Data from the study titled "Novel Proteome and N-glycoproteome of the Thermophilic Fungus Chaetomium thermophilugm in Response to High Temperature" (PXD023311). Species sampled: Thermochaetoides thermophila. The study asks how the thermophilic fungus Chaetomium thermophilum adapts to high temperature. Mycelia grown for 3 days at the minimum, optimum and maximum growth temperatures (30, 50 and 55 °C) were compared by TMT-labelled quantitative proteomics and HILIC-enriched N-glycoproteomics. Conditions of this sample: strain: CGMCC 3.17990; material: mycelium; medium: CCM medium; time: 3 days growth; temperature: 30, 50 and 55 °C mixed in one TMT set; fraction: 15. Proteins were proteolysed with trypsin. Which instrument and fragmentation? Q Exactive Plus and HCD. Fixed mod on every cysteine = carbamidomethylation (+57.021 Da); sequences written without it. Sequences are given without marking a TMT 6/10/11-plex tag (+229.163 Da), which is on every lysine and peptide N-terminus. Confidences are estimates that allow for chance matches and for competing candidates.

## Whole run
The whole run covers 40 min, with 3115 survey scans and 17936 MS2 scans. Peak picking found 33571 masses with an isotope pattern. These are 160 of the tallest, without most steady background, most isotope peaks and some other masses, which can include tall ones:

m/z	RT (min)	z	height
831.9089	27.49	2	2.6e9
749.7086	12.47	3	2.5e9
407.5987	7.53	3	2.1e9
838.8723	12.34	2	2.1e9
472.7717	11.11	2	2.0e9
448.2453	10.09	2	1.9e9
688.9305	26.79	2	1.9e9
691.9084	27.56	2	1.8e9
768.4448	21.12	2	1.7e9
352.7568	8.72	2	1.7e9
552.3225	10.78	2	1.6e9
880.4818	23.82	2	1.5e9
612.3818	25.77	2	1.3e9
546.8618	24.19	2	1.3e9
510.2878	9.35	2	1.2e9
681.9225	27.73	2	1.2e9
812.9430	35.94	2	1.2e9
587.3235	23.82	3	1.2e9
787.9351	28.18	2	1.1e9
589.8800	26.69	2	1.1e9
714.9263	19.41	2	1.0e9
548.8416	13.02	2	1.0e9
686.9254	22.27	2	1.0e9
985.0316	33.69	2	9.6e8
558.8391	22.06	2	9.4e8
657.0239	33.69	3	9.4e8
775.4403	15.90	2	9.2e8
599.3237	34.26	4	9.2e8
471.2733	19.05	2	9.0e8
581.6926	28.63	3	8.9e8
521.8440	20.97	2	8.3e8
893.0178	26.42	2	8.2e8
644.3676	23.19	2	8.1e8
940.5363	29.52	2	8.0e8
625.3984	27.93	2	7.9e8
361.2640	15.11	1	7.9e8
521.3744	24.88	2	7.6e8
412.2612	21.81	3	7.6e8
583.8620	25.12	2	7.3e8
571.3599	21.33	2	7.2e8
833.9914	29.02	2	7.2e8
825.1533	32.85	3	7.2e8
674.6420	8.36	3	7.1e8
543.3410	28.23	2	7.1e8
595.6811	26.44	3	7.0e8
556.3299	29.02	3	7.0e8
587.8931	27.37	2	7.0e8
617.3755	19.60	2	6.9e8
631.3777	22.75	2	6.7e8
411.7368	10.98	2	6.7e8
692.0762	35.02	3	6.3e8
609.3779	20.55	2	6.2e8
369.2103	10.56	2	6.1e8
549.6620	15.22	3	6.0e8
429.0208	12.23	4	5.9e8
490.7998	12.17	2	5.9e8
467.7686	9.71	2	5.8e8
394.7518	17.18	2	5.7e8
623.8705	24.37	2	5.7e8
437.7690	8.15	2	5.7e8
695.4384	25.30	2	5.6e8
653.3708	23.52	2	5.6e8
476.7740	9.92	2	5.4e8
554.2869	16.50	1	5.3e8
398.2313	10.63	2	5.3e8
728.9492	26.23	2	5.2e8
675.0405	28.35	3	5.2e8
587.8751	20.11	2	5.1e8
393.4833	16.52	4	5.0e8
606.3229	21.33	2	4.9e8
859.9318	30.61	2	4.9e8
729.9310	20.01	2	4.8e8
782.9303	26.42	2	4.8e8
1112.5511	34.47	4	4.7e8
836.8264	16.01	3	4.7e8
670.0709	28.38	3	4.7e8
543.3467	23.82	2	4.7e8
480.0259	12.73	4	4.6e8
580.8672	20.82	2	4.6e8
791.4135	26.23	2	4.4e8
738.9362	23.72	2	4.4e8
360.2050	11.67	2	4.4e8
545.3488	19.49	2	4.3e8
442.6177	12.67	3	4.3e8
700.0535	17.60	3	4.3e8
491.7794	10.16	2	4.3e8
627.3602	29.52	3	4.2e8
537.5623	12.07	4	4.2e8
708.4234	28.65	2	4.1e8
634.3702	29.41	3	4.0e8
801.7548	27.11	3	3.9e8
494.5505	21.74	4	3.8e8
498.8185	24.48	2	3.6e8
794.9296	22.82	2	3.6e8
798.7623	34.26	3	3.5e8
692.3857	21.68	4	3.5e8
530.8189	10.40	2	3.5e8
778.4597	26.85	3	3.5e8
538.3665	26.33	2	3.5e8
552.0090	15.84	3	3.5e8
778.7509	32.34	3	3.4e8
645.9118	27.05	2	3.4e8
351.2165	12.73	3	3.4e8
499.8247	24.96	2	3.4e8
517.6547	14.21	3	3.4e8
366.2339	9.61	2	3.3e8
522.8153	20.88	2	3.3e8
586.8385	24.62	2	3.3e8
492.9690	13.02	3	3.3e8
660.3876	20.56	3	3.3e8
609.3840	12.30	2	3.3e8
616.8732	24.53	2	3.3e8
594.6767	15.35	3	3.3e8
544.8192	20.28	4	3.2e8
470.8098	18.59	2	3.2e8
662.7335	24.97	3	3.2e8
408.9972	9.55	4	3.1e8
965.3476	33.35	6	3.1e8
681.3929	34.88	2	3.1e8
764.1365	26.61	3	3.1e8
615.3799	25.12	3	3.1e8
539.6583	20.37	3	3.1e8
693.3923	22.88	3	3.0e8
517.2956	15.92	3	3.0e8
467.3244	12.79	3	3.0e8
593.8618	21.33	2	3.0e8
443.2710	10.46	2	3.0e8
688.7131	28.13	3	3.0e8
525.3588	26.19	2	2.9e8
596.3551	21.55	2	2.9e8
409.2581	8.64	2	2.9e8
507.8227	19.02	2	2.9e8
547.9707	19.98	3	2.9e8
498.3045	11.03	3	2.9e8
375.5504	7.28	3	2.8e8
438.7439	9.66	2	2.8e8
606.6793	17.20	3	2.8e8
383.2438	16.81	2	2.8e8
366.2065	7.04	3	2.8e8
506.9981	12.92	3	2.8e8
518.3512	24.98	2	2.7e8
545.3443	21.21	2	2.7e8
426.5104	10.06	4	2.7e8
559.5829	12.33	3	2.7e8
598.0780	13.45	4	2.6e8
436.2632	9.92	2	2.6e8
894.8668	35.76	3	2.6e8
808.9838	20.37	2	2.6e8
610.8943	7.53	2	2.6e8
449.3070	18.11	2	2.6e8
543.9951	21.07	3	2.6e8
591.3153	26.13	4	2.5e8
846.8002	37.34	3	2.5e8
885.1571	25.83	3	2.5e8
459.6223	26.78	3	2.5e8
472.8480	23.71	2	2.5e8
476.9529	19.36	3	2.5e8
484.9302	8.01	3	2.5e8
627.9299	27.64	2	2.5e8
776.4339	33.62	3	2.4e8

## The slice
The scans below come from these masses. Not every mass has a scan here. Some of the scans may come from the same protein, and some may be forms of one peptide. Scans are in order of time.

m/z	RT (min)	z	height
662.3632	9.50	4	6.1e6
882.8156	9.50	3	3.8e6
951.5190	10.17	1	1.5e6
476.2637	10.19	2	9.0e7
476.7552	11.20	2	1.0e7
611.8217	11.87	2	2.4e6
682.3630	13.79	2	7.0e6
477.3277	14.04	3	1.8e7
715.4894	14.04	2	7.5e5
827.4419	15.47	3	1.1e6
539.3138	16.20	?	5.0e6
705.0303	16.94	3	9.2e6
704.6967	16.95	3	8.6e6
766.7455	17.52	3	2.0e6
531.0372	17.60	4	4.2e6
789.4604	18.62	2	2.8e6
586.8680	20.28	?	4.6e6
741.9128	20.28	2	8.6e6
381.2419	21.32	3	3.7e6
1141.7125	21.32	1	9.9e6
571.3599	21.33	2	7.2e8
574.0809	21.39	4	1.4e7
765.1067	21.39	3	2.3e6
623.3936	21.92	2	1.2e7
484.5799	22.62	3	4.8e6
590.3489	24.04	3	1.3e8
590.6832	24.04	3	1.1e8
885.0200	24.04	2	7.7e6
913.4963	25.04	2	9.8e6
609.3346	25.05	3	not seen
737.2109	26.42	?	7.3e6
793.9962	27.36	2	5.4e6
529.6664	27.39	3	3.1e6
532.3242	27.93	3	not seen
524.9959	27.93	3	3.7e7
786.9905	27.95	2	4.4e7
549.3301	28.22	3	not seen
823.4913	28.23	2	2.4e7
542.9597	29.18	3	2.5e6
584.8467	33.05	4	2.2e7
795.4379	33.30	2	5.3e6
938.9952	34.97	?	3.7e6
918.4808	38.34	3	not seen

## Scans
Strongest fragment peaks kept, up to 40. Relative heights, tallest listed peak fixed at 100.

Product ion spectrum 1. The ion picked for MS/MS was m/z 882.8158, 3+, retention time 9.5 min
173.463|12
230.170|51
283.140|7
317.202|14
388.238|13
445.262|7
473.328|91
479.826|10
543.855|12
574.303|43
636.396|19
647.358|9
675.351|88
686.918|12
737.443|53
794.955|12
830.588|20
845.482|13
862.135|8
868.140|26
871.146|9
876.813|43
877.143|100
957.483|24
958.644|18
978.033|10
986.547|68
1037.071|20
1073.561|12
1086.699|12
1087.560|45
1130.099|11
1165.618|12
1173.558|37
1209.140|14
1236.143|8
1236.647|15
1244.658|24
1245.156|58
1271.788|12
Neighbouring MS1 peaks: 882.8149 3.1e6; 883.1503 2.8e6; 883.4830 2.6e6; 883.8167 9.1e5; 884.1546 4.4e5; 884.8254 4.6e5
Fragment assignments: 473.328 (y2 +PK), 830.588 (y3 +K), 958.644 (y4 +Q), 479.826 (y4++), 1086.699 (y5 +Q), 543.855 (y5++), 1271.788 (y7 +GQ), 636.396 (y7++), 686.918 (y8++ +T), 737.443 (y9++ +T), 794.955 (y10++ +D), 845.482 (y11++ +T), 986.547 (y14++ +PGQ), 1037.071 (y15++ +T), 1130.099 (y17++ +GE), 1165.618 (y18++ +A), 317.202 (b1 +S), 388.238 (b2 +A), 445.262 (b3 +G), 574.303 (b4 +E), 675.351 (b5 +T), 957.483 (b8 +PGQ), 1173.558 (b10 +TD), 1087.560 (b17++), 978.033 (y14-NH3++), 647.358 (a5), 876.813 (precursor-H2O+++), 877.143 (precursor-NH3+++), 283.140 (internal PGQ), 230.170 (intact tag)
Proposed peptide: SAGETPGQTDTTGQQQKPK - 99%

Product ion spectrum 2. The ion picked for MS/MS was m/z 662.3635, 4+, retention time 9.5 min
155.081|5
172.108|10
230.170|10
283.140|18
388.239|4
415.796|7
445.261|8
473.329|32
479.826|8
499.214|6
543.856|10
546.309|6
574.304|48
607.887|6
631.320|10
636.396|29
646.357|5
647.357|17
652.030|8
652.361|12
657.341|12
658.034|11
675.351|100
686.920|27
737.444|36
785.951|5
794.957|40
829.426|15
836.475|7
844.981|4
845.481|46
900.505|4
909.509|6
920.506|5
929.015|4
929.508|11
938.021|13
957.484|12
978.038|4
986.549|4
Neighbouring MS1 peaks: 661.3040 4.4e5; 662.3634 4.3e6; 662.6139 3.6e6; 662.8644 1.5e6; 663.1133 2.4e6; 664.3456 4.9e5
The same neutral mass as scan 1, at another charge and at about the same time. Recurring here: that scan's y4++, y5++, y7++, y8++, y9++, y10++, y11++ and y14++.
Fragment assignments: 473.329 (y2 +PK), 415.796 (y3++ +K), 479.826 (y4++ +Q), 543.856 (y5++ +Q), 607.887 (y6++ +Q), 636.396 (y7++ +G), 686.920 (y8++ +T), 737.444 (y9++ +T), 794.957 (y10++ +D), 845.481 (y11++ +T), 909.509 (y12++ +Q), 938.021 (y13++ +G), 986.549 (y14++ +P), 658.034 (y14+++), 388.239 (b2 +SA), 445.261 (b3 +G), 574.304 (b4 +E), 675.351 (b5 +T), 829.426 (b7 +PG), 957.484 (b8 +Q), 785.951 (y10-H2O++), 836.475 (y11-H2O++), 900.505 (y12-H2O++), 929.015 (y13-H2O++), 929.508 (y13-NH3++), 978.038 (y14-NH3++), 657.341 (b5-H2O), 546.309 (a4), 647.357 (a5), 155.081 (internal PG), 283.140 (internal PGQ), 499.214 (internal PGQTD), 230.170 (intact tag)
Proposed peptide: SAGETPGQTDTTGQQQKPK - 99%

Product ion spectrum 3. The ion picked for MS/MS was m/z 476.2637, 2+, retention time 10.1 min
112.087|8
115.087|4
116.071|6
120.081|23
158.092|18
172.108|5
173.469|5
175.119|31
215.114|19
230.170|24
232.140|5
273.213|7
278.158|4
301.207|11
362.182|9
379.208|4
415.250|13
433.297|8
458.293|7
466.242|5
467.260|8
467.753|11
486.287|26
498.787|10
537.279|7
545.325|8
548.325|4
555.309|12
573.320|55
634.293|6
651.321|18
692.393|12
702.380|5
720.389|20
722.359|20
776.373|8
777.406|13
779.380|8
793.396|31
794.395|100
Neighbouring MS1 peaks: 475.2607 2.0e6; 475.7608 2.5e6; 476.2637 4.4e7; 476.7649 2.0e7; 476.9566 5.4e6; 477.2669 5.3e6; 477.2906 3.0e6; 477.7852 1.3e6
Fragment assignments: 175.119 (y1 +R), 232.140 (y2 +G), 379.208 (y3 +F), 466.242 (y4 +S), 537.279 (y5 +A), 651.321 (y6 +N), 301.207 (b1 +A), 415.250 (b2 +N), 486.287 (b3 +A), 573.320 (b4 +S), 720.389 (b5 +F), 777.406 (b6 +G), 158.092 (y1-NH3), 215.114 (y2-NH3), 362.182 (y3-NH3), 634.293 (y6-NH3), 555.309 (b4-H2O), 702.380 (b5-H2O), 273.213 (a1), 458.293 (a3), 545.325 (a4), 692.393 (a5), 467.260 (precursor-H2O++), 467.753 (precursor-NH3++), 112.087 (Imm-R-NH3), 120.081 (Imm-F), 230.170 (intact tag)
Proposed peptide: ANASFGR - 99%

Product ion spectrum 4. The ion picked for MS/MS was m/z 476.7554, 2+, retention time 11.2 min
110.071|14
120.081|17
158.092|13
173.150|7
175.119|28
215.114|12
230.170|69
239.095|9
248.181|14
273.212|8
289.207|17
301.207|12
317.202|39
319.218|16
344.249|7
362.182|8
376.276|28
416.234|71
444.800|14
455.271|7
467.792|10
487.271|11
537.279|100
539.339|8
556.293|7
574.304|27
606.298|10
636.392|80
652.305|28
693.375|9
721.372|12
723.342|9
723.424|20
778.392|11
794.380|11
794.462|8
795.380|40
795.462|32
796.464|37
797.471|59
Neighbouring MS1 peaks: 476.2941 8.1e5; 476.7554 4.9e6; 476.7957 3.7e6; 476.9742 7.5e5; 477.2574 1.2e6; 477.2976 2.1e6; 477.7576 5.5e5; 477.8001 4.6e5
Compared with scan 3, the neutral mass is about 0.98 Da heavier. Recurring here: scan 3's b1, y1 and y5. Moved by the same mass: scan 3's b2 to 416.234, b3 to 487.271, b4 to 574.304, b5 to 721.372, b6 to 778.392.
Fragment assignments: 175.119 (y1 +R), 537.279 (y5), 652.305 (y6 +N(deam)), 301.207 (b1 +A), 416.234 (b2 +N(deam)), 487.271 (b3 +A), 574.304 (b4 +S), 721.372 (b5 +F), 778.392 (b6 +G), 158.092 (y1-NH3), 215.114 (y2-NH3), 362.182 (y3-NH3), 556.293 (b4-H2O), 273.212 (a1), 693.375 (a5), 120.081 (Imm-F), 230.170 (intact tag)
Proposed peptide: AN(deam)ASFGR - 99%

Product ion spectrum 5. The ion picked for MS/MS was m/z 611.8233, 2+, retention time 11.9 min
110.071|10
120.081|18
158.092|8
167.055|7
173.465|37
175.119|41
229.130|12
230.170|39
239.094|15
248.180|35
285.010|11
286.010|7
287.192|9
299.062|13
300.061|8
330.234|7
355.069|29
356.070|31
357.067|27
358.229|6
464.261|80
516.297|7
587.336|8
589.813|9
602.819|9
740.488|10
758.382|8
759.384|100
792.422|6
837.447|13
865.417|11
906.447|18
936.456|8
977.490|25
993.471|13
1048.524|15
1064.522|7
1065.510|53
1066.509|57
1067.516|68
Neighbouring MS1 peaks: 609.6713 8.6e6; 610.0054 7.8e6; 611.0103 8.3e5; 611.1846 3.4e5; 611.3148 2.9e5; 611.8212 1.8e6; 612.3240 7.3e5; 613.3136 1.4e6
Fragment assignments: 175.119 (y1 +R), 464.261 (y4 +FAA), 865.417 (y9), 936.456 (y10 +A), 287.192 (b1 +G), 358.229 (b2 +A), 516.297 (b4 +GT), 587.336 (b5 +A), 759.384 (b7 +GD), 906.447 (b8 +F), 977.490 (b9 +A), 1048.524 (b10 +A), 158.092 (y1-NH3), 229.130 (y2-NH3), 330.234 (a2), 602.819 (precursor-H2O++), 120.081 (Imm-F), 230.170 (intact tag)
Proposed peptide: GAGTAGDFAAR - 99%

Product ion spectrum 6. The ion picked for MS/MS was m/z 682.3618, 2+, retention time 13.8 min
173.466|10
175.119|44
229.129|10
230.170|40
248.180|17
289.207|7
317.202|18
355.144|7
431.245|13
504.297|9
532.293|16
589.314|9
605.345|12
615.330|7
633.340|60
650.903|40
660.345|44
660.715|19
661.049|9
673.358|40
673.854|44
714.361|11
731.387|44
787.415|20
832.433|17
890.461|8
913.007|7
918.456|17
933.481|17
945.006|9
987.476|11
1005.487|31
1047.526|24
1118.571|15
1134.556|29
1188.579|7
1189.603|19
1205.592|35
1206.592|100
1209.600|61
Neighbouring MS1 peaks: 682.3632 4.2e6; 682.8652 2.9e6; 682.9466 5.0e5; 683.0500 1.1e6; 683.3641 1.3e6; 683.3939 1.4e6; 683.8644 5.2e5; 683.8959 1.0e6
Fragment assignments: 175.119 (y1 +R), 731.387 (y7), 832.433 (y8 +T), 933.481 (y9 +T), 1047.526 (y10 +N), 317.202 (b1 +S), 431.245 (b2 +N), 532.293 (b3 +T), 633.340 (b4 +T), 787.415 (b6 +PG), 918.456 (b7 +M), 1005.487 (b8 +S), 1118.571 (b9 +L), 1189.603 (b10 +A), 229.129 (y2-NH3), 714.361 (y7-NH3), 615.330 (b4-H2O), 987.476 (b8-H2O), 289.207 (a1), 504.297 (a3), 605.345 (a4), 890.461 (a7), 673.358 (precursor-H2O++), 673.854 (precursor-NH3++), 230.170 (intact tag)
Proposed peptide: SNTTPGMSLAR - 99%

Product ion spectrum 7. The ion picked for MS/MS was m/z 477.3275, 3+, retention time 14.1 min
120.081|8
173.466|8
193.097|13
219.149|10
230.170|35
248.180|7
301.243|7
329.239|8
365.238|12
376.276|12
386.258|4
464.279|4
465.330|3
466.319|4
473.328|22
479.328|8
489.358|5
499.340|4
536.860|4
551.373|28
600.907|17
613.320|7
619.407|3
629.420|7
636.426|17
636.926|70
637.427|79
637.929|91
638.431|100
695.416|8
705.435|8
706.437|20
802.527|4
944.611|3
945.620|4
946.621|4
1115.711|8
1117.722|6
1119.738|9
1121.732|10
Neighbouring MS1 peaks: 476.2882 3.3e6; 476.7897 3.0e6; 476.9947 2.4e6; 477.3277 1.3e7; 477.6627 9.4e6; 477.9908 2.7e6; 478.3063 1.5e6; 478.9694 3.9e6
Fragment assignments: 376.276 (y1 +K), 473.328 (y2 +P), 466.319 (y4++ +TK), 551.373 (y6++ +GI), 329.239 (b1 +V), 386.258 (b2 +G), 499.340 (b3 +I), 479.328 (b5++ +TK), 301.243 (a1), 230.170 (intact tag)
Proposed peptide: VGITKPK - 90%

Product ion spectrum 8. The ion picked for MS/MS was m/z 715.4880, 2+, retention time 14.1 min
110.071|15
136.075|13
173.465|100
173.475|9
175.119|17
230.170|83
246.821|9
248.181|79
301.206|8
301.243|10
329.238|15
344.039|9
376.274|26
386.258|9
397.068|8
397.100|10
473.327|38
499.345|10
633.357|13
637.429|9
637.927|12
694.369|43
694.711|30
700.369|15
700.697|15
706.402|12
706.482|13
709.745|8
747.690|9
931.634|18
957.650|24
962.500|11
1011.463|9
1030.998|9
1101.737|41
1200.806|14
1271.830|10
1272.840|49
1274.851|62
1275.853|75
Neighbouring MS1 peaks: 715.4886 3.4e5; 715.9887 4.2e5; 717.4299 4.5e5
The same neutral mass as scan 7, in a different charge state and at about the same time. The peaks in common include scan 7's b1, b2, b3, y1 and y2.
Fragment assignments: 376.274 (y1 +K), 473.327 (y2 +P), 931.634 (y4 +TK), 1101.737 (y6 +GI), 329.238 (b1 +V), 386.258 (b2 +G), 499.345 (b3 +I), 957.650 (b5 +TK), 301.243 (a1), 706.482 (precursor-H2O++), 230.170 (intact tag)
Proposed peptide: VGITKPK - 99%

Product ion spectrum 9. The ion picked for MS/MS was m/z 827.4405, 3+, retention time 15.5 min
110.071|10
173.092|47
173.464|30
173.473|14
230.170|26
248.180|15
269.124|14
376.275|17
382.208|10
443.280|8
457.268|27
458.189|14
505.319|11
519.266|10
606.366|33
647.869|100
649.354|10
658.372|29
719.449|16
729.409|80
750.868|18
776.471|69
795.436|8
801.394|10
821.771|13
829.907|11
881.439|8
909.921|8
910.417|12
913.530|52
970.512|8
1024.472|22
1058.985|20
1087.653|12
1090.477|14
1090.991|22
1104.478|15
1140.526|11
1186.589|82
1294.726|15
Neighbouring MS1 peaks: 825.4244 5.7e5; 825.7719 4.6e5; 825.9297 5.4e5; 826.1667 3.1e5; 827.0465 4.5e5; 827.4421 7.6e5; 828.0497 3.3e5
Fragment assignments: 376.275 (y1 +K), 505.319 (y2 +E), 606.366 (y3 +T), 719.449 (y4 +L), 776.471 (y5 +G), 913.530 (y6 +H), 457.268 (y6++), 1294.726 (y10), 647.869 (y10++), 443.280 (b3 +AAA), 658.372 (b5 +SQ), 729.409 (b6 +A), 970.512 (b9 +PGS), 1186.589 (b11 +TD), 881.439 (b17++), 821.771 (precursor-NH3+++), 269.124 (internal PGN), 382.208 (internal PGNI), 458.189 (internal PGSTD), 519.266 (internal PGNIH), 110.071 (Imm-H), 230.170 (intact tag)
Proposed peptide: AAASQAPGSTDPGNIHGLTEK - 99%

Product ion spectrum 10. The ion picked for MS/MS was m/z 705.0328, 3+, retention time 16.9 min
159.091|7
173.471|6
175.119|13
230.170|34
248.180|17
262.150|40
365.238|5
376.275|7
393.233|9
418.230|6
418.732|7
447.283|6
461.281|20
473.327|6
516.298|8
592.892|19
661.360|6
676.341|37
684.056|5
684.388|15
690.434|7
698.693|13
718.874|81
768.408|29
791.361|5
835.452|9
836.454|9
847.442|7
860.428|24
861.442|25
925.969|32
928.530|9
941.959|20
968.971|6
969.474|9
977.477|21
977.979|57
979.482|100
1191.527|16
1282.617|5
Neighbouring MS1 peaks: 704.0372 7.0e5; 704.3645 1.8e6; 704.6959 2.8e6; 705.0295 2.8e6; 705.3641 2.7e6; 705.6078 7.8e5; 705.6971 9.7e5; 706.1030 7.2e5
Fragment assignments: 175.119 (y1 +R), 262.150 (y2 +S), 676.341 (y5 +VWE), 791.361 (y6 +D), 1191.527 (y10), 860.428 (y14++), 393.233 (b1 +Y), 461.281 (b5++), 661.360 (b9++), 718.874 (b10++ +D), 768.408 (b11++ +V), 861.442 (b12++ +W), 925.969 (b13++ +E), 365.238 (a1), 698.693 (precursor-H2O+++), 159.091 (Imm-W), 230.170 (intact tag)
Proposed peptide: YGGGKPSSEDVWESR via the M+1 peak - 99%

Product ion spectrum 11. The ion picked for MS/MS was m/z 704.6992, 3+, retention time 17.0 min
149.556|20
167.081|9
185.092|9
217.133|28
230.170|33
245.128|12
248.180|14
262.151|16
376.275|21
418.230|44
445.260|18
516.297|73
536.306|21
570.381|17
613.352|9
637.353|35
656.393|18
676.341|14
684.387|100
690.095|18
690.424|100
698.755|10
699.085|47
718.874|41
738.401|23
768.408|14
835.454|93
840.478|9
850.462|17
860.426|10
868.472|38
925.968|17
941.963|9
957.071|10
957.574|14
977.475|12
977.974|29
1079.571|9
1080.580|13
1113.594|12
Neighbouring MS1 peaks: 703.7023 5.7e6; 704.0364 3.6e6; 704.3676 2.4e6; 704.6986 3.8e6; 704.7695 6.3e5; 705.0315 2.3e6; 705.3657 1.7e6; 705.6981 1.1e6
Fragment assignments: 262.151 (y2 +SR), 676.341 (y5 +VWE), 860.426 (y14++), 718.874 (b10++), 768.408 (b11++ +V), 925.968 (b13++ +WE), 230.170 (intact tag)
Proposed peptide: YGGGKPSSEDVWESR - 35%

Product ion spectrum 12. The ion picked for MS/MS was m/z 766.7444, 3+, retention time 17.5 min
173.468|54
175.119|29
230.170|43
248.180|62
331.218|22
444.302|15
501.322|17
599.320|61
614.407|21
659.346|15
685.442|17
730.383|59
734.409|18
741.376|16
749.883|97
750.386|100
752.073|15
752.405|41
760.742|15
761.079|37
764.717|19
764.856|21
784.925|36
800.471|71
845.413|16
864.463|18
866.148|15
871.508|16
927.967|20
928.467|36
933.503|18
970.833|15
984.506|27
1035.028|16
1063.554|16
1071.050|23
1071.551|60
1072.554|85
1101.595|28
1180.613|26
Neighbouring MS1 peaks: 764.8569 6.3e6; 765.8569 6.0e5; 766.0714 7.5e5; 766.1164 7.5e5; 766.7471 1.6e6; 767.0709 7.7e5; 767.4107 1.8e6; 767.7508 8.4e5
Fragment assignments: 175.119 (y1 +R), 659.346 (y6), 730.383 (y7 +A), 845.413 (y8 +D), 599.320 (y11++ +PVR), 749.883 (y14++ +ATE), 927.967 (y18++), 984.506 (y19++ +I), 331.218 (b1 +T), 444.302 (b2 +I), 501.322 (b3 +G), 614.407 (b4 +L), 685.442 (b5 +A), 800.471 (b6 +D), 871.508 (b7 +A), 1101.595 (b9 +TE), 784.925 (b13++), 1180.613 (y11-NH3), 741.376 (y14-NH3++), 760.742 (precursor-H2O+++), 230.170 (intact tag), 750.386 (y14++ M+1), 761.079 (precursor-H2O+++ M+1), 928.467 (y18++ M+1)
Proposed peptide: TIGLADATEPVRDAPQASTR - 99%

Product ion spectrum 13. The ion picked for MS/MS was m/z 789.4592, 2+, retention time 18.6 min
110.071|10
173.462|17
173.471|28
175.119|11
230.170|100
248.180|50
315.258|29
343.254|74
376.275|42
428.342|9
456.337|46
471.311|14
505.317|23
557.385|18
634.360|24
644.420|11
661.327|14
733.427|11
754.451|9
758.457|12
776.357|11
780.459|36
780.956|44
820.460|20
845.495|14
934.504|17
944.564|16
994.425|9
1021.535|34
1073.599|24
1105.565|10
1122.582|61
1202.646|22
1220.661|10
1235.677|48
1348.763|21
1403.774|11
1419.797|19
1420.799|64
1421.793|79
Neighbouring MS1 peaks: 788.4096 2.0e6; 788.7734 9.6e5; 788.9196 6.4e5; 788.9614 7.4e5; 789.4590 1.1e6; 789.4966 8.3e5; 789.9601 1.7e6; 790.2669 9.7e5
Fragment assignments: 376.275 (y1 +K), 505.317 (y2 +E), 634.360 (y3 +E), 733.427 (y4 +V), 820.460 (y5 +S), 934.504 (y6 +N), 1021.535 (y7 +S), 1122.582 (y8 +T), 343.254 (b1 +L), 456.337 (b2 +I), 557.385 (b3 +T), 644.420 (b4 +S), 758.457 (b5 +N), 845.495 (b6 +S), 944.564 (b7 +V), 1073.599 (b8 +E), 1202.646 (b9 +E), 1105.565 (y8-NH3), 315.258 (a1), 428.342 (a2), 780.459 (precursor-H2O++), 230.170 (intact tag), 780.956 (precursor-H2O++ M+1)
Proposed peptide: LITSNSVEEK - 99%

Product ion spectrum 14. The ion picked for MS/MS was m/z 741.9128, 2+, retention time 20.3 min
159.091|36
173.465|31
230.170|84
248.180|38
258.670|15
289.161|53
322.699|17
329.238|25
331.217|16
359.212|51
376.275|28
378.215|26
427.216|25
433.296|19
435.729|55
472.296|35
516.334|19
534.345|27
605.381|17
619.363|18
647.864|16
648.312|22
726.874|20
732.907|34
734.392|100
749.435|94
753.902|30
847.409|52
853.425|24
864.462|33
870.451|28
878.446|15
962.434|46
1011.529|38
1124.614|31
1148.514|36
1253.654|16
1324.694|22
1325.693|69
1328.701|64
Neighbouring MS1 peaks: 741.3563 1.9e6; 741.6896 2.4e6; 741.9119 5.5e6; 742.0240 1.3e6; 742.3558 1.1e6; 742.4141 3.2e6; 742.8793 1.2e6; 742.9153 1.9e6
Fragment assignments: 376.275 (y1 +K), 534.345 (y3 +GT), 605.381 (y4 +A), 749.435 (y6 +GS), 864.462 (y7 +D), 1011.529 (y8 +F), 1124.614 (y9 +L), 359.212 (b1 +E), 472.296 (b2 +L), 619.363 (b3 +F), 734.392 (b4 +D), 878.446 (b6 +GS), 516.334 (y3-H2O), 331.217 (a1), 732.907 (precursor-H2O++), 230.170 (intact tag)
Proposed peptide: ELFDGSAGTK - 99%

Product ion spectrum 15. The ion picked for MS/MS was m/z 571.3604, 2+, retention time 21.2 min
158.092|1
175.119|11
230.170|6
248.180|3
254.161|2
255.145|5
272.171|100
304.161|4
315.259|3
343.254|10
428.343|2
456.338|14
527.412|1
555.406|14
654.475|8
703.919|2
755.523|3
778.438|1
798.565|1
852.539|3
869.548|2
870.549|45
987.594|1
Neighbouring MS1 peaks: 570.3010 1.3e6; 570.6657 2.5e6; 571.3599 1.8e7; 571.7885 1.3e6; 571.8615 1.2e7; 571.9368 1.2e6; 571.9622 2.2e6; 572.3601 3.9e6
Fragment assignments: 175.119 (y1 +R), 272.171 (y2 +P), 343.254 (b1 +L), 456.338 (b2 +I), 555.406 (b3 +V), 654.475 (b4 +V), 755.523 (b5 +T), 870.549 (b6 +D), 158.092 (y1-NH3), 254.161 (y2-H2O), 255.145 (y2-NH3), 852.539 (b6-H2O), 315.259 (a1), 428.343 (a2), 527.412 (a3), 230.170 (intact tag)
Proposed peptide: LIVVTDPR - 99%

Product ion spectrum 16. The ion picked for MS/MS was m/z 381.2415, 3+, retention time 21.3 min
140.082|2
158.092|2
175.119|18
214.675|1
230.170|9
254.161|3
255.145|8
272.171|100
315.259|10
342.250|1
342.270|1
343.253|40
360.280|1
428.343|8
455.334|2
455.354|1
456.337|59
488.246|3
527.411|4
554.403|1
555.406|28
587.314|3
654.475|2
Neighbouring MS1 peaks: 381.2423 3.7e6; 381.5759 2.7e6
Same neutral mass as scan 15, in a different charge state and at about the same time. The peaks in common include scan 15's b1, b2, b3, b4, y1 and y2.
Fragment assignments: 175.119 (y1 +R), 272.171 (y2 +P), 488.246 (y4 +TD), 587.314 (y5 +V), 343.253 (b1 +L), 456.337 (b2 +I), 555.406 (b3 +V), 654.475 (b4 +V), 158.092 (y1-NH3), 254.161 (y2-H2O), 255.145 (y2-NH3), 315.259 (a1), 428.343 (a2), 527.411 (a3), 230.170 (intact tag)
Proposed peptide: LIVVTDPR - 99%

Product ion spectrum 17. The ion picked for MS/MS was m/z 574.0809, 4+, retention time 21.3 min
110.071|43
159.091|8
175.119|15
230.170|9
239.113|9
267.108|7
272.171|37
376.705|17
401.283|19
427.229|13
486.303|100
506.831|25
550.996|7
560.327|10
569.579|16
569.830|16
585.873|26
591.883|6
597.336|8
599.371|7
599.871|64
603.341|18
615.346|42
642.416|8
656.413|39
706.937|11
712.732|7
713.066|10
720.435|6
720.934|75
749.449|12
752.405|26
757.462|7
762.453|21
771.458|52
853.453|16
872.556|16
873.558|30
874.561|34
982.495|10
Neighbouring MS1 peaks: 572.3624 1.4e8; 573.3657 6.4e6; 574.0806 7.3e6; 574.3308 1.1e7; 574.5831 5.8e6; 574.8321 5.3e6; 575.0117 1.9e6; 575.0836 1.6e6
Fragment assignments: 175.119 (y1 +R), 486.303 (y4 +PTL), 615.346 (y5 +E), 752.405 (y6 +H), 376.705 (y6++), 853.453 (y7 +T), 427.229 (y7++), 982.495 (y8 +E), 401.283 (b3++ +TLK), 506.831 (b6++ +PGG), 599.871 (b7++ +W), 656.413 (b8++ +L), 720.934 (b9++ +E), 771.458 (b10++ +T), 560.327 (b11+++ +H), 603.341 (b12+++ +E), 597.336 (y5-H2O), 762.453 (b10-H2O++), 569.579 (precursor-H2O++++), 569.830 (precursor-NH3++++), 239.113 (internal TH), 267.108 (internal HE), 110.071 (Imm-H), 159.091 (Imm-W), 230.170 (intact tag)
Proposed peptide: TLKPGGWLETHEPTLR - 99%

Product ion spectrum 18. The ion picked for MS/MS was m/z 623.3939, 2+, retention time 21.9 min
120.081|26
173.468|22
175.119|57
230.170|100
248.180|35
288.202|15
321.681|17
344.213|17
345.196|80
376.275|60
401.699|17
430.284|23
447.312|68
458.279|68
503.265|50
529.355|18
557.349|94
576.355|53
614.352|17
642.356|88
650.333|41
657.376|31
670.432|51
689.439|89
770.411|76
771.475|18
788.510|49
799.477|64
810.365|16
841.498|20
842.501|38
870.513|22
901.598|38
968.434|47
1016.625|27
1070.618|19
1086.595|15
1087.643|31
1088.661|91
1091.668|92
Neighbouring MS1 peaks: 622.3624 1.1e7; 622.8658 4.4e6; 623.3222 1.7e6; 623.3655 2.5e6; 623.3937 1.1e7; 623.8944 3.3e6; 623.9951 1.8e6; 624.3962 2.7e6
Fragment assignments: 376.275 (y1 +K), 447.312 (y2 +A), 576.355 (y3 +E), 689.439 (y4 +L), 788.510 (y5 +V), 901.598 (y6 +L), 345.196 (b1 +D), 458.279 (b2 +L), 557.349 (b3 +V), 670.432 (b4 +L), 799.477 (b5 +E), 870.513 (b6 +A), 771.475 (y5-NH3), 430.284 (a2), 529.355 (a3), 230.170 (intact tag)
Proposed peptide: DLVLEAK - 99%

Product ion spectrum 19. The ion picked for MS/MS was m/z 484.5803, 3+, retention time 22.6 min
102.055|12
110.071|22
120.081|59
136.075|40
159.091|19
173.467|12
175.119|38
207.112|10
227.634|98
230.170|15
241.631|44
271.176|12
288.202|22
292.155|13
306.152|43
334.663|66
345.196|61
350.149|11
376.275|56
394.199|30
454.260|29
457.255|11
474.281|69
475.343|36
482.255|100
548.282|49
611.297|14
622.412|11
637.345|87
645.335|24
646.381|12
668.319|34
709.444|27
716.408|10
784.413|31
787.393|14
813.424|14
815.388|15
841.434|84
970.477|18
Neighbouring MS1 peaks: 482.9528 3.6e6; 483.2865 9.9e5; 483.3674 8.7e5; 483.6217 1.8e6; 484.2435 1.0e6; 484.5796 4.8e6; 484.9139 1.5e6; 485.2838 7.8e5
Fragment assignments: 175.119 (y1 +R), 288.202 (y2 +I), 474.281 (y3 +W), 637.345 (y4 +Y), 784.413 (y5 +F), 841.434 (y6 +G), 970.477 (y7 +E), 345.196 (b1 +D), 482.255 (b2 +H), 241.631 (b2++), 611.297 (b3 +E), 306.152 (b3++), 668.319 (b4 +G), 334.663 (b4++), 815.388 (b5 +F), 271.176 (y2-NH3), 457.255 (y3-NH3), 454.260 (a2), 787.393 (a5), 350.149 (internal YW), 102.055 (Imm-E), 110.071 (Imm-H), 120.081 (Imm-F), 136.075 (Imm-Y), 159.091 (Imm-W), 230.170 (intact tag)
Proposed peptide: DHEGFYWIR - 99%

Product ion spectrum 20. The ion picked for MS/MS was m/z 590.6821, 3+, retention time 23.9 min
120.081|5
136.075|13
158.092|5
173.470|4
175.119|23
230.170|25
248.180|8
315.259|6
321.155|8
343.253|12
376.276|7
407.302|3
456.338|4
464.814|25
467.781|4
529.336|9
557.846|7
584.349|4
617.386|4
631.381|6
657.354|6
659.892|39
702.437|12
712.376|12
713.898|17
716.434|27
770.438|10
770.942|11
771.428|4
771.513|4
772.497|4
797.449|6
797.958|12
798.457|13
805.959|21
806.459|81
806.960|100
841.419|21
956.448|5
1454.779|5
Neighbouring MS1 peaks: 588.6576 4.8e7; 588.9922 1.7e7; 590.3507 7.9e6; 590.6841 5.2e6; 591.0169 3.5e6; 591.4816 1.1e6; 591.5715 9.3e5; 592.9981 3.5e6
Fragment assignments: 175.119 (y1 +R), 712.376 (y6), 841.419 (y7 +E), 956.448 (y8 +D), 657.354 (y9++ +K), 713.898 (y10++ +I), 343.253 (b1 +I), 456.338 (b2 +I), 407.302 (b3++ +K), 464.814 (b4++ +D), 529.336 (b5++ +E), 557.846 (b6++ +G), 631.381 (b7++ +F), 659.892 (b8++ +G), 716.434 (b9++ +L), 797.958 (b10++ +Y), 158.092 (y1-NH3), 321.155 (y2-NH3), 315.259 (a1), 584.349 (precursor-H2O+++), 120.081 (Imm-F), 136.075 (Imm-Y), 230.170 (intact tag), 798.457 (b10++ M+1)
Proposed peptide: IIKDEGFGLYR via the M+1 peak - 99%

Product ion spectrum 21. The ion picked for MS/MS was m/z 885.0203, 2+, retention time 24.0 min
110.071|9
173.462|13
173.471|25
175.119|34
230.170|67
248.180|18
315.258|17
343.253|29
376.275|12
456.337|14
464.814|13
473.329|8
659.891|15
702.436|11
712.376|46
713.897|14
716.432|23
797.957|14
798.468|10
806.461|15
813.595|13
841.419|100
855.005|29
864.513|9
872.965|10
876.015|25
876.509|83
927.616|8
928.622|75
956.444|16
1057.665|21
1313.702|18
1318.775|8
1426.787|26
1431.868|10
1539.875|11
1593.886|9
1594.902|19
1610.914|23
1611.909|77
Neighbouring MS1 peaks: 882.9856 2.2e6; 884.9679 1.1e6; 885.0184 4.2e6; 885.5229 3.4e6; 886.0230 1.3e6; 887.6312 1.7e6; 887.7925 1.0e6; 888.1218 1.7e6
Fragment assignments: 175.119 (y1 +R), 712.376 (y6), 841.419 (y7 +E), 956.444 (y8 +D), 1313.702 (y9 +K), 1426.787 (y10 +I), 713.897 (y10++), 343.253 (b1 +I), 456.337 (b2 +I), 813.595 (b3 +K), 928.622 (b4 +D), 1057.665 (b5 +E), 1318.775 (b8 +GFG), 659.891 (b8++), 1431.868 (b9 +L), 716.432 (b9++), 797.957 (b10++ +Y), 315.258 (a1), 876.015 (precursor-H2O++), 876.509 (precursor-NH3++), 230.170 (intact tag)
Proposed peptide: IIKDEGFGLYR - 99%

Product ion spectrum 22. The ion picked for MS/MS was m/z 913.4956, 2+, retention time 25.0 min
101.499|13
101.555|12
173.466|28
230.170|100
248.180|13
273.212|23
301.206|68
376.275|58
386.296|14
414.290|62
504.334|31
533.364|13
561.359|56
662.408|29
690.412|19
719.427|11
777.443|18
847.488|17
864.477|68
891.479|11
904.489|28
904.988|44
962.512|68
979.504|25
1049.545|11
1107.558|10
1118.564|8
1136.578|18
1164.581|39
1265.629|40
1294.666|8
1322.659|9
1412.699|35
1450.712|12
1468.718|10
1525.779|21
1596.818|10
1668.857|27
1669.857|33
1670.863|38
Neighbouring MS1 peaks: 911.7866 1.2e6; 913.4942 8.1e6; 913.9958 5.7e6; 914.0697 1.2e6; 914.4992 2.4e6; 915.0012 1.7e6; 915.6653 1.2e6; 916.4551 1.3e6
Fragment assignments: 376.275 (y1 +K), 504.334 (y2 +Q), 690.412 (y3 +W), 777.443 (y4 +S), 864.477 (y5 +S), 979.504 (y6 +D), 1107.558 (y7 +Q), 1164.581 (y8 +G), 1265.629 (y9 +T), 1412.699 (y10 +F), 1525.779 (y11 +L), 301.206 (b1 +A), 414.290 (b2 +L), 561.359 (b3 +F), 662.408 (b4 +T), 719.427 (b5 +G), 847.488 (b6 +Q), 962.512 (b7 +D), 1049.545 (b8 +S), 1136.578 (b9 +S), 1322.659 (b10 +W), 1450.712 (b11 +Q), 1118.564 (b9-H2O), 273.212 (a1), 386.296 (a2), 533.364 (a3), 1294.666 (a10), 904.489 (precursor-H2O++), 904.988 (precursor-NH3++), 230.170 (intact tag)
Proposed peptide: ALFTGQDSSWQK - 99%

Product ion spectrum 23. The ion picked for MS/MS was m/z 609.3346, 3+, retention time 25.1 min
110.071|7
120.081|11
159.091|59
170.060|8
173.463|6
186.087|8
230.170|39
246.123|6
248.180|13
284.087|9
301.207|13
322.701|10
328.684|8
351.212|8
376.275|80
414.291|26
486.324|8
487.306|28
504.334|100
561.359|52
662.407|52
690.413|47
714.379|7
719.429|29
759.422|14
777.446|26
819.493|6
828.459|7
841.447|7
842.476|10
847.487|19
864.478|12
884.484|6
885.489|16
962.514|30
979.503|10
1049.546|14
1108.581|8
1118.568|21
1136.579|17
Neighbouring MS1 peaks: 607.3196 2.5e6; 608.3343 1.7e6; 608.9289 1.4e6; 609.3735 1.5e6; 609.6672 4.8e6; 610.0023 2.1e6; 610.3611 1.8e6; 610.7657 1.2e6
The same neutral mass as scan 22, in a different charge state and at about the same time. Recurring here: that scan's b8, b9, y1, y2, y3, y4, y5 and y6.
Fragment assignments: 376.275 (y1 +K), 504.334 (y2 +Q), 690.413 (y3 +W), 777.446 (y4 +S), 864.478 (y5 +S), 979.503 (y6 +D), 301.207 (b1 +A), 414.291 (b2 +L), 561.359 (b3 +F), 662.407 (b4 +T), 719.429 (b5 +G), 847.487 (b6 +Q), 962.514 (b7 +D), 1049.546 (b8 +S), 1136.579 (b9 +S), 486.324 (y2-H2O), 487.306 (y2-NH3), 1118.568 (b9-H2O), 819.493 (a6), 1108.581 (a9), 186.087 (internal GQ), 120.081 (Imm-F), 159.091 (Imm-W), 230.170 (intact tag)
Proposed peptide: ALFTGQDSSWQK - 99%

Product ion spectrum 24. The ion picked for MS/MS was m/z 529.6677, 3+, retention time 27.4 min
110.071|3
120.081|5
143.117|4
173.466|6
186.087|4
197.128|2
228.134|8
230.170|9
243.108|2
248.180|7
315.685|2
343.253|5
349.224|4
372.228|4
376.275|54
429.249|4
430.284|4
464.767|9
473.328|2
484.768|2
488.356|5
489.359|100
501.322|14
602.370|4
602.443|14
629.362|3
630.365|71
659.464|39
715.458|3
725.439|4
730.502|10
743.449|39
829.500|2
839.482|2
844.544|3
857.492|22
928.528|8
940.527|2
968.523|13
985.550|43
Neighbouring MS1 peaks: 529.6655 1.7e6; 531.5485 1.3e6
Fragment assignments: 376.275 (y1 +K), 489.359 (y2 +L), 602.443 (y3 +I), 659.464 (y4 +G), 730.502 (y5 +A), 844.544 (y6 +N), 343.253 (b1 +L), 430.284 (b2 +S), 501.322 (b3 +A), 630.365 (b4 +E), 743.449 (b5 +L), 857.492 (b6 +N), 928.528 (b7 +A), 985.550 (b8 +G), 725.439 (b5-H2O), 839.482 (b6-H2O), 968.523 (b8-NH3), 473.328 (a3), 602.370 (a4), 715.458 (a5), 829.500 (a6), 186.087 (internal NA), 228.134 (internal LN), 243.108 (internal NAG), 230.170 (intact tag)
Proposed peptide: LSAELNAGILK - 99%

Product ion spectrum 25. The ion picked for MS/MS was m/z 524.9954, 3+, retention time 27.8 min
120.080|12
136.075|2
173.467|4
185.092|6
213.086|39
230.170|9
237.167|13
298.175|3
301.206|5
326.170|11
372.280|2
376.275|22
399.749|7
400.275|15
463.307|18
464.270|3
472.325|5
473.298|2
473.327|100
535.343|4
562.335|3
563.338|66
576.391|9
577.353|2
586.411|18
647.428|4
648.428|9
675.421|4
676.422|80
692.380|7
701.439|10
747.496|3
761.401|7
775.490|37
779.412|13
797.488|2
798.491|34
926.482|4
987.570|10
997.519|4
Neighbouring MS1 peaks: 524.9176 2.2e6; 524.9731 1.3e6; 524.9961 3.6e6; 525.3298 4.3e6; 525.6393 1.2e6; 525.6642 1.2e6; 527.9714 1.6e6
Fragment assignments: 376.275 (y1 +K), 473.327 (y2 +P), 237.167 (y2++), 586.411 (y3 +L), 701.439 (y4 +D), 798.491 (y5 +P), 399.749 (y5++), 301.206 (b1 +A), 400.275 (b2 +V), 563.338 (b3 +Y), 676.422 (b4 +I), 775.490 (b5 +V), 987.570 (b7 +PD), 372.280 (a2), 535.343 (a3), 648.428 (a4), 747.496 (a5), 185.092 (internal PD-CO), 213.086 (internal PD), 326.170 (internal PDL), 136.075 (Imm-Y), 230.170 (intact tag)
Proposed peptide: AVYIVPDLPK - 99%
Looks chimeric with: AYIDSFALSK (3+, m/z 524.97): 463.307 (y2), 464.270 (b2), 576.391 (y3), 577.353 (b3), 647.428 (y4), 692.380 (b4), 779.412 (b5), 926.482 (b6), 997.519 (b7)

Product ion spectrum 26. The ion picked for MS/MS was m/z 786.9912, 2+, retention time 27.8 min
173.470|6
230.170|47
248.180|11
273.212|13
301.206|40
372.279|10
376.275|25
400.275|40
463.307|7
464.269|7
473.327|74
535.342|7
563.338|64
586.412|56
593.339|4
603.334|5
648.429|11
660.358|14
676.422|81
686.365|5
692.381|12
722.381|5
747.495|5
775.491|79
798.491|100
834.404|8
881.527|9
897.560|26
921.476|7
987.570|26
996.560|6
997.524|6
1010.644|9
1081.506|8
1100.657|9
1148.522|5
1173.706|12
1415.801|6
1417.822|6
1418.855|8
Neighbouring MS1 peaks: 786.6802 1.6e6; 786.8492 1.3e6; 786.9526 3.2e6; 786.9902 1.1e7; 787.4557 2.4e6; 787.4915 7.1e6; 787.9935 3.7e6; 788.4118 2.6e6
The same neutral mass as scan 25, at another charge and at about the same time. The peaks in common include that scan's b3, b4, b5, b7, y1, y2, y3 and y5.
Fragment assignments: 376.275 (y1 +K), 473.327 (y2 +P), 586.412 (y3 +L), 798.491 (y5 +PD), 897.560 (y6 +V), 1010.644 (y7 +I), 1173.706 (y8 +Y), 301.206 (b1 +A), 400.275 (b2 +V), 563.338 (b3 +Y), 676.422 (b4 +I), 775.491 (b5 +V), 987.570 (b7 +PD), 1100.657 (b8 +L), 273.212 (a1), 372.279 (a2), 535.342 (a3), 648.429 (a4), 747.495 (a5), 230.170 (intact tag)
Proposed peptide: AVYIVPDLPK - 99%
Looks chimeric with: AYIDSFALSK (2+, m/z 786.95): 463.307 (y2), 464.269 (b2), 692.381 (b4), 881.527 (y6), 996.560 (y7), 997.524 (b7)

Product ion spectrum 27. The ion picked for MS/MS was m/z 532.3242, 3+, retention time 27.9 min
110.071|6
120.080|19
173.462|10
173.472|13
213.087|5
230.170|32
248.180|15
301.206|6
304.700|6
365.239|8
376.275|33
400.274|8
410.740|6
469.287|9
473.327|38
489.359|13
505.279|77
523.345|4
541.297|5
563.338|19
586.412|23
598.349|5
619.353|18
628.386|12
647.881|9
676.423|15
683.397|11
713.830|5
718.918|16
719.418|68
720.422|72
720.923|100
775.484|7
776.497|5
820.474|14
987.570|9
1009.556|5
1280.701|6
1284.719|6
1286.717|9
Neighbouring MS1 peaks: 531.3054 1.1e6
Against scan 26, the neutral mass is about 21.98 Da heavier. Shared peaks include that scan's b1, b2, b3, b4, b5, y1, y2 and y3. Moved by the same mass: scan 26's b7 to 1009.556, y5 to 820.474.
Fragment assignments: 376.275 (y1 +K), 473.327 (y2 +P), 586.412 (y3 +L), 820.474 (y5 +PD(na)), 410.740 (y5++), 598.349 (y8++ +YIV), 647.881 (y9++ +V), 301.206 (b1 +A), 400.274 (b2 +V), 563.338 (b3 +Y), 676.423 (b4 +I), 775.484 (b5 +V), 1009.556 (b7 +PD(na)), 230.170 (intact tag)
Proposed peptide: AVYIVPDLPK, carrying a sodium ion in place of a proton (+21.982 Da) at an undetermined site - 90%

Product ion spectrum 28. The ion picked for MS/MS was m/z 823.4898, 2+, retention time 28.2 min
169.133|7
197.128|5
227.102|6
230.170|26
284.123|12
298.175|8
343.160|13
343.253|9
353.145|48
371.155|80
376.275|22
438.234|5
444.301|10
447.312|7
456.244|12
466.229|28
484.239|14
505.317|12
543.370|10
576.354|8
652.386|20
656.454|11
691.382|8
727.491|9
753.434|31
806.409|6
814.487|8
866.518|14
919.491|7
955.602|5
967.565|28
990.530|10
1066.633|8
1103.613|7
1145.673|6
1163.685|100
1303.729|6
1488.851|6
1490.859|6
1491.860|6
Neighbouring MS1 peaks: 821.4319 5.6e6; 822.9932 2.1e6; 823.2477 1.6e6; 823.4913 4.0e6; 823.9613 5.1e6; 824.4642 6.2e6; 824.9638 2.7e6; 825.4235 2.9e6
Fragment assignments: 376.275 (y1 +K), 447.312 (y2 +A), 576.354 (y3 +E), 691.382 (y4 +D), 806.409 (y5 +D), 919.491 (y6 +L), 990.530 (y7 +A), 1103.613 (y8 +L), 1303.729 (y10 +TV), 343.253 (b1 +L), 444.301 (b2 +T), 543.370 (b3 +V), 656.454 (b4 +L), 727.491 (b5 +A), 955.602 (b7 +LD), 814.487 (precursor-H2O++), 230.170 (intact tag)
Proposed peptide: LTVLALDDEAK - 99%

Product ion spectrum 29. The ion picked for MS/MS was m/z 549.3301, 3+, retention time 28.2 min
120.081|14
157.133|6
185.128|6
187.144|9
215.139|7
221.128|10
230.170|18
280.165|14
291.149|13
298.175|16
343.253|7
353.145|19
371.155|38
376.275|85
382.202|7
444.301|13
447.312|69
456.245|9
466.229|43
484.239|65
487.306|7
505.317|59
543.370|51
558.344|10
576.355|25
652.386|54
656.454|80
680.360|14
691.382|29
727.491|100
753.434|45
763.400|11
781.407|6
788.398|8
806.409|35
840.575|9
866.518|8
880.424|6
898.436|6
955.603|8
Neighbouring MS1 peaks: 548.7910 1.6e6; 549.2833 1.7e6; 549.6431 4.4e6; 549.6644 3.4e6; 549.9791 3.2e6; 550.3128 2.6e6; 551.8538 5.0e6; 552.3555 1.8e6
The same neutral mass as scan 28, in a different charge state and at about the same time. Recurring here: scan 28's b4, b5, b7, y1, y2, y3, y4 and y5.
Fragment assignments: 376.275 (y1 +K), 447.312 (y2 +A), 576.355 (y3 +E), 691.382 (y4 +D), 806.409 (y5 +D), 343.253 (b1 +L), 444.301 (b2 +T), 543.370 (b3 +V), 656.454 (b4 +L), 727.491 (b5 +A), 840.575 (b6 +L), 955.603 (b7 +D), 558.344 (y3-H2O), 280.165 (y3-NH3++), 788.398 (y5-H2O), 157.133 (internal LA-CO), 185.128 (internal LA), 230.170 (intact tag)
Proposed peptide: LTVLALDDEAK - 99%

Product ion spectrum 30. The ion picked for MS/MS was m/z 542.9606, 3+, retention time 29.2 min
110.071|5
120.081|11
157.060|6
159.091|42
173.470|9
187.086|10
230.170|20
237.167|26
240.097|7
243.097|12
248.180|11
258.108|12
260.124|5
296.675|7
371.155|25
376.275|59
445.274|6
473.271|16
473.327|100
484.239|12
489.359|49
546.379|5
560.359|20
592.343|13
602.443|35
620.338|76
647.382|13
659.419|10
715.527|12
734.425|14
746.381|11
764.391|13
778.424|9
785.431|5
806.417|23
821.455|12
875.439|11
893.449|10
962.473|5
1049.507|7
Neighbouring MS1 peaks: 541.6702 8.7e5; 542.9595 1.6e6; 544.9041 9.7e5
Fragment assignments: 376.275 (y1 +K), 473.327 (y2 +P), 237.167 (y2++), 560.359 (y3 +S), 734.425 (y5 +SS), 821.455 (y6 +S), 473.271 (b2 +GW), 620.338 (b3 +F), 806.417 (b4 +W), 893.449 (b5 +S), 875.439 (b5-H2O), 962.473 (b6-H2O), 1049.507 (b7-H2O), 445.274 (a2), 592.343 (a3), 778.424 (a4), 120.081 (Imm-F), 159.091 (Imm-W), 230.170 (intact tag)
Proposed peptide: GWFWSSSSPK - 99%

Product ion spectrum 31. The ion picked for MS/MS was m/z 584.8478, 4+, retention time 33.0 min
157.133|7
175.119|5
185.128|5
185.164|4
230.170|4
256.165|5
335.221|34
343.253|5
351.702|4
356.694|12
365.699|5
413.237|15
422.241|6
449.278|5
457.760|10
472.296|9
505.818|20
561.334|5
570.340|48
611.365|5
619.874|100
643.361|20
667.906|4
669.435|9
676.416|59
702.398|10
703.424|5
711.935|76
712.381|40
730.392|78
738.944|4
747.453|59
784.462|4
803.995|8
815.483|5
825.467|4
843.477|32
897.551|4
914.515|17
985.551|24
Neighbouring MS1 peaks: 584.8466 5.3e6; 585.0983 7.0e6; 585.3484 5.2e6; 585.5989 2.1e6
Fragment assignments: 175.119 (y1 +R), 669.435 (y3 +HK), 335.221 (y3++), 784.462 (y4 +D), 897.551 (y5 +I), 449.278 (y5++), 505.818 (y6++ +I), 570.340 (y7++ +E), 619.874 (y8++ +V), 676.416 (y9++ +I), 711.935 (y10++ +A), 747.453 (y11++ +A), 803.995 (y12++ +L), 343.253 (b1 +L), 472.296 (b2 +E), 643.361 (b4 +NG), 730.392 (b5 +S), 843.477 (b6 +L), 914.515 (b7 +A), 985.551 (b8 +A), 561.334 (y7-H2O++), 611.365 (y8-NH3++), 667.906 (y9-NH3++), 703.424 (y10-NH3++), 738.944 (y11-NH3++), 712.381 (b5-H2O), 825.467 (b6-H2O), 702.398 (a5), 815.483 (a6), 157.133 (internal LA-CO), 185.128 (internal LA), 256.165 (internal LAA), 413.237 (internal AIVE), 230.170 (intact tag)
Proposed peptide: LENGSLAAIVEIIDHKR - 99%

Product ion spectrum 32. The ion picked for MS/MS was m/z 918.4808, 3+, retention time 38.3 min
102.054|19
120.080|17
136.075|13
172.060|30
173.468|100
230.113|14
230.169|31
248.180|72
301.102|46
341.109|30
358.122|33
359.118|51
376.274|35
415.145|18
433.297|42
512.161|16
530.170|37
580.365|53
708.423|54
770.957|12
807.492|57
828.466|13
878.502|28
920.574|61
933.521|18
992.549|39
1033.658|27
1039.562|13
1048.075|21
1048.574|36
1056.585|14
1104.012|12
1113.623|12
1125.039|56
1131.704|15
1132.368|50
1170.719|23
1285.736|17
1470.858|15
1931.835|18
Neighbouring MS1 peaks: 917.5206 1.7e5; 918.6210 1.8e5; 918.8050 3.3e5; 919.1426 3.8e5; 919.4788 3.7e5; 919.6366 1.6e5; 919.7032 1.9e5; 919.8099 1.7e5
Fragment assignments: no ion series assigned
Proposed peptide: unassigned

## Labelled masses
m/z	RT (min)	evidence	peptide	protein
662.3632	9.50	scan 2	SAGETPGQTDTTGQQQKPK	Early meiotic induction protein 1 (G0RYP7)
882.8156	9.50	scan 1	SAGETPGQTDTTGQQQKPK	Early meiotic induction protein 1 (G0RYP7)
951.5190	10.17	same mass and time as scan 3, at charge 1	ANASFGR	Mitochondrial carrier protein (G0RYM9)
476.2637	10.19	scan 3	ANASFGR	Mitochondrial carrier protein (G0RYM9)
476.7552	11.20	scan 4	AN(deam)ASFGR	Mitochondrial carrier protein (G0RYM9)
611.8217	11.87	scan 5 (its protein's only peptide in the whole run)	GAGTAGDFAAR	DNA ligase (G0S6M3) (rests on one peptide)
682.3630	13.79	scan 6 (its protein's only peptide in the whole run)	SNTTPGMSLAR	Putative phosphatidylinositol transporter protein (G0SHD5) (rests on one peptide)
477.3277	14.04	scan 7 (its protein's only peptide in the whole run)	VGITKPK	37S ribosomal protein S12-like protein (G0S7Q0) (rests on one peptide)
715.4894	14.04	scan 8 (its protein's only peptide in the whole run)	VGITKPK	37S ribosomal protein S12-like protein (G0S7Q0) (rests on one peptide)
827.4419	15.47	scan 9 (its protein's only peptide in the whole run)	AAASQAPGSTDPGNIHGLTEK	Mitochondrial GTPase mss1-like protein (G0SFD7) (rests on one peptide)
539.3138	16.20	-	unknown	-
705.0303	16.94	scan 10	YGGGKPSSEDVWESR via the M+1 peak	Early meiotic induction protein 1 (G0RYP7)
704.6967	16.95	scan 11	YGGGKPSSEDVWESR (only a guess)	Early meiotic induction protein 1 (G0RYP7), if the peptide is right
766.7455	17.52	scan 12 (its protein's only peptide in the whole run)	TIGLADATEPVRDAPQASTR	Phosphodiesterase (G0S6J4) (rests on one peptide)
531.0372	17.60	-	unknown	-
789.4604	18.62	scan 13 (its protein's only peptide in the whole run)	LITSNSVEEK	WD40 repeat-containing protein (G0SHD8) (rests on one peptide)
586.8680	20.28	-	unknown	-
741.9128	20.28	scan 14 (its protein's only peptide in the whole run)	ELFDGSAGTK	Conserved oligomeric Golgi complex subunit 5 (G0SBE0) (rests on one peptide)
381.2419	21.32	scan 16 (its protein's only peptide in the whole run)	LIVVTDPR	RPS0 (rests on one peptide)
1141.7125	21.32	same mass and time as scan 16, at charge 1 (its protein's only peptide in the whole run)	LIVVTDPR	RPS0 (rests on one peptide)
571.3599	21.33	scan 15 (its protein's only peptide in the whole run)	LIVVTDPR	RPS0 (rests on one peptide)
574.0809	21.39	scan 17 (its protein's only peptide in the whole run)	TLKPGGWLETHEPTLR	S-adenosyl-L-methionine-dependent methyltransferase (G0S0Z8) (rests on one peptide)
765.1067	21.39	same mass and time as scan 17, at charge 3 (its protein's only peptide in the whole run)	TLKPGGWLETHEPTLR	S-adenosyl-L-methionine-dependent methyltransferase (G0S0Z8) (rests on one peptide)
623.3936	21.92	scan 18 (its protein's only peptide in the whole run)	DLVLEAK	Enoyl-CoA hydratase-like protein (G0RYL6) (rests on one peptide)
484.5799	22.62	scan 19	DHEGFYWIR	Acetyl-coenzyme A synthetase (G0RZW2)
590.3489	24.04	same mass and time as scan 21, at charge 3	IIKDEGFGLYR	Mitochondrial carrier protein (G0RYM9)
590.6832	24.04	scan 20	IIKDEGFGLYR via the M+1 peak	Mitochondrial carrier protein (G0RYM9)
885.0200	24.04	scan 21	IIKDEGFGLYR	Mitochondrial carrier protein (G0RYM9)
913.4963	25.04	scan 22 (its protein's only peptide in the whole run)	ALFTGQDSSWQK	Importin N-terminal domain-containing protein (G0S7M4) (rests on one peptide)
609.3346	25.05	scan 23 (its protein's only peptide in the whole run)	ALFTGQDSSWQK	Importin N-terminal domain-containing protein (G0S7M4) (rests on one peptide)
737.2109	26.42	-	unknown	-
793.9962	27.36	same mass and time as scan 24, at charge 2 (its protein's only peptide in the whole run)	LSAELNAGILK	Sensitive to high expression protein 9, mitochondrial (G0S7P7) (rests on one peptide)
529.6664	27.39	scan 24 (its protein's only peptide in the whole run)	LSAELNAGILK	Sensitive to high expression protein 9, mitochondrial (G0S7P7) (rests on one peptide)
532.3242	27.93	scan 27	AVYIVPDLPK + a sodium ion in place of a proton (+21.982 Da) (site open)	Acetyl-coenzyme A synthetase (G0RZW2)
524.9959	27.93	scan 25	AVYIVPDLPK	Acetyl-coenzyme A synthetase (G0RZW2)
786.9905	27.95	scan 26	AVYIVPDLPK	Acetyl-coenzyme A synthetase (G0RZW2)
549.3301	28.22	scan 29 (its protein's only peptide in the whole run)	LTVLALDDEAK	Guanine nucleotide-exchange factor SEC12 (G0S5B7) (rests on one peptide)
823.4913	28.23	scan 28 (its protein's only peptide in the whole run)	LTVLALDDEAK	Guanine nucleotide-exchange factor SEC12 (G0S5B7) (rests on one peptide)
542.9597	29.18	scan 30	GWFWSSSSPK	Early meiotic induction protein 1 (G0RYP7)
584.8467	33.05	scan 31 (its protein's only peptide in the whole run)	LENGSLAAIVEIIDHKR	60S ribosomal protein L14-like protein (G0S1R0) (rests on one peptide)
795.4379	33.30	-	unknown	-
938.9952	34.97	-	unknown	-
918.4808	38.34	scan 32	unknown	-

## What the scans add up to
- Scans 1, 2, 10 and 30: 3 peptides of Early meiotic induction protein 1 (CTHT_0007440, G0RYP7, Chaetomium thermophilum). These scans cover residues 2-11, 100-118 and 205-219 of its 267 residues. Scan 11 may belong here too.
- Scans 3, 4, 20 and 21: 2 peptides of Mitochondrial carrier protein (CTHT_0007260, G0RYM9, Chaetomium thermophilum). These scans cover residues 66-72 and 167-177 of its 305 residues.
- Scans 19, 25, 26 and 27: 2 peptides of Acetyl-coenzyme A synthetase (CTHT_0004420, G0RZW2, Chaetomium thermophilum). These scans cover residues 888-896 and 978-987 of its 1034 residues.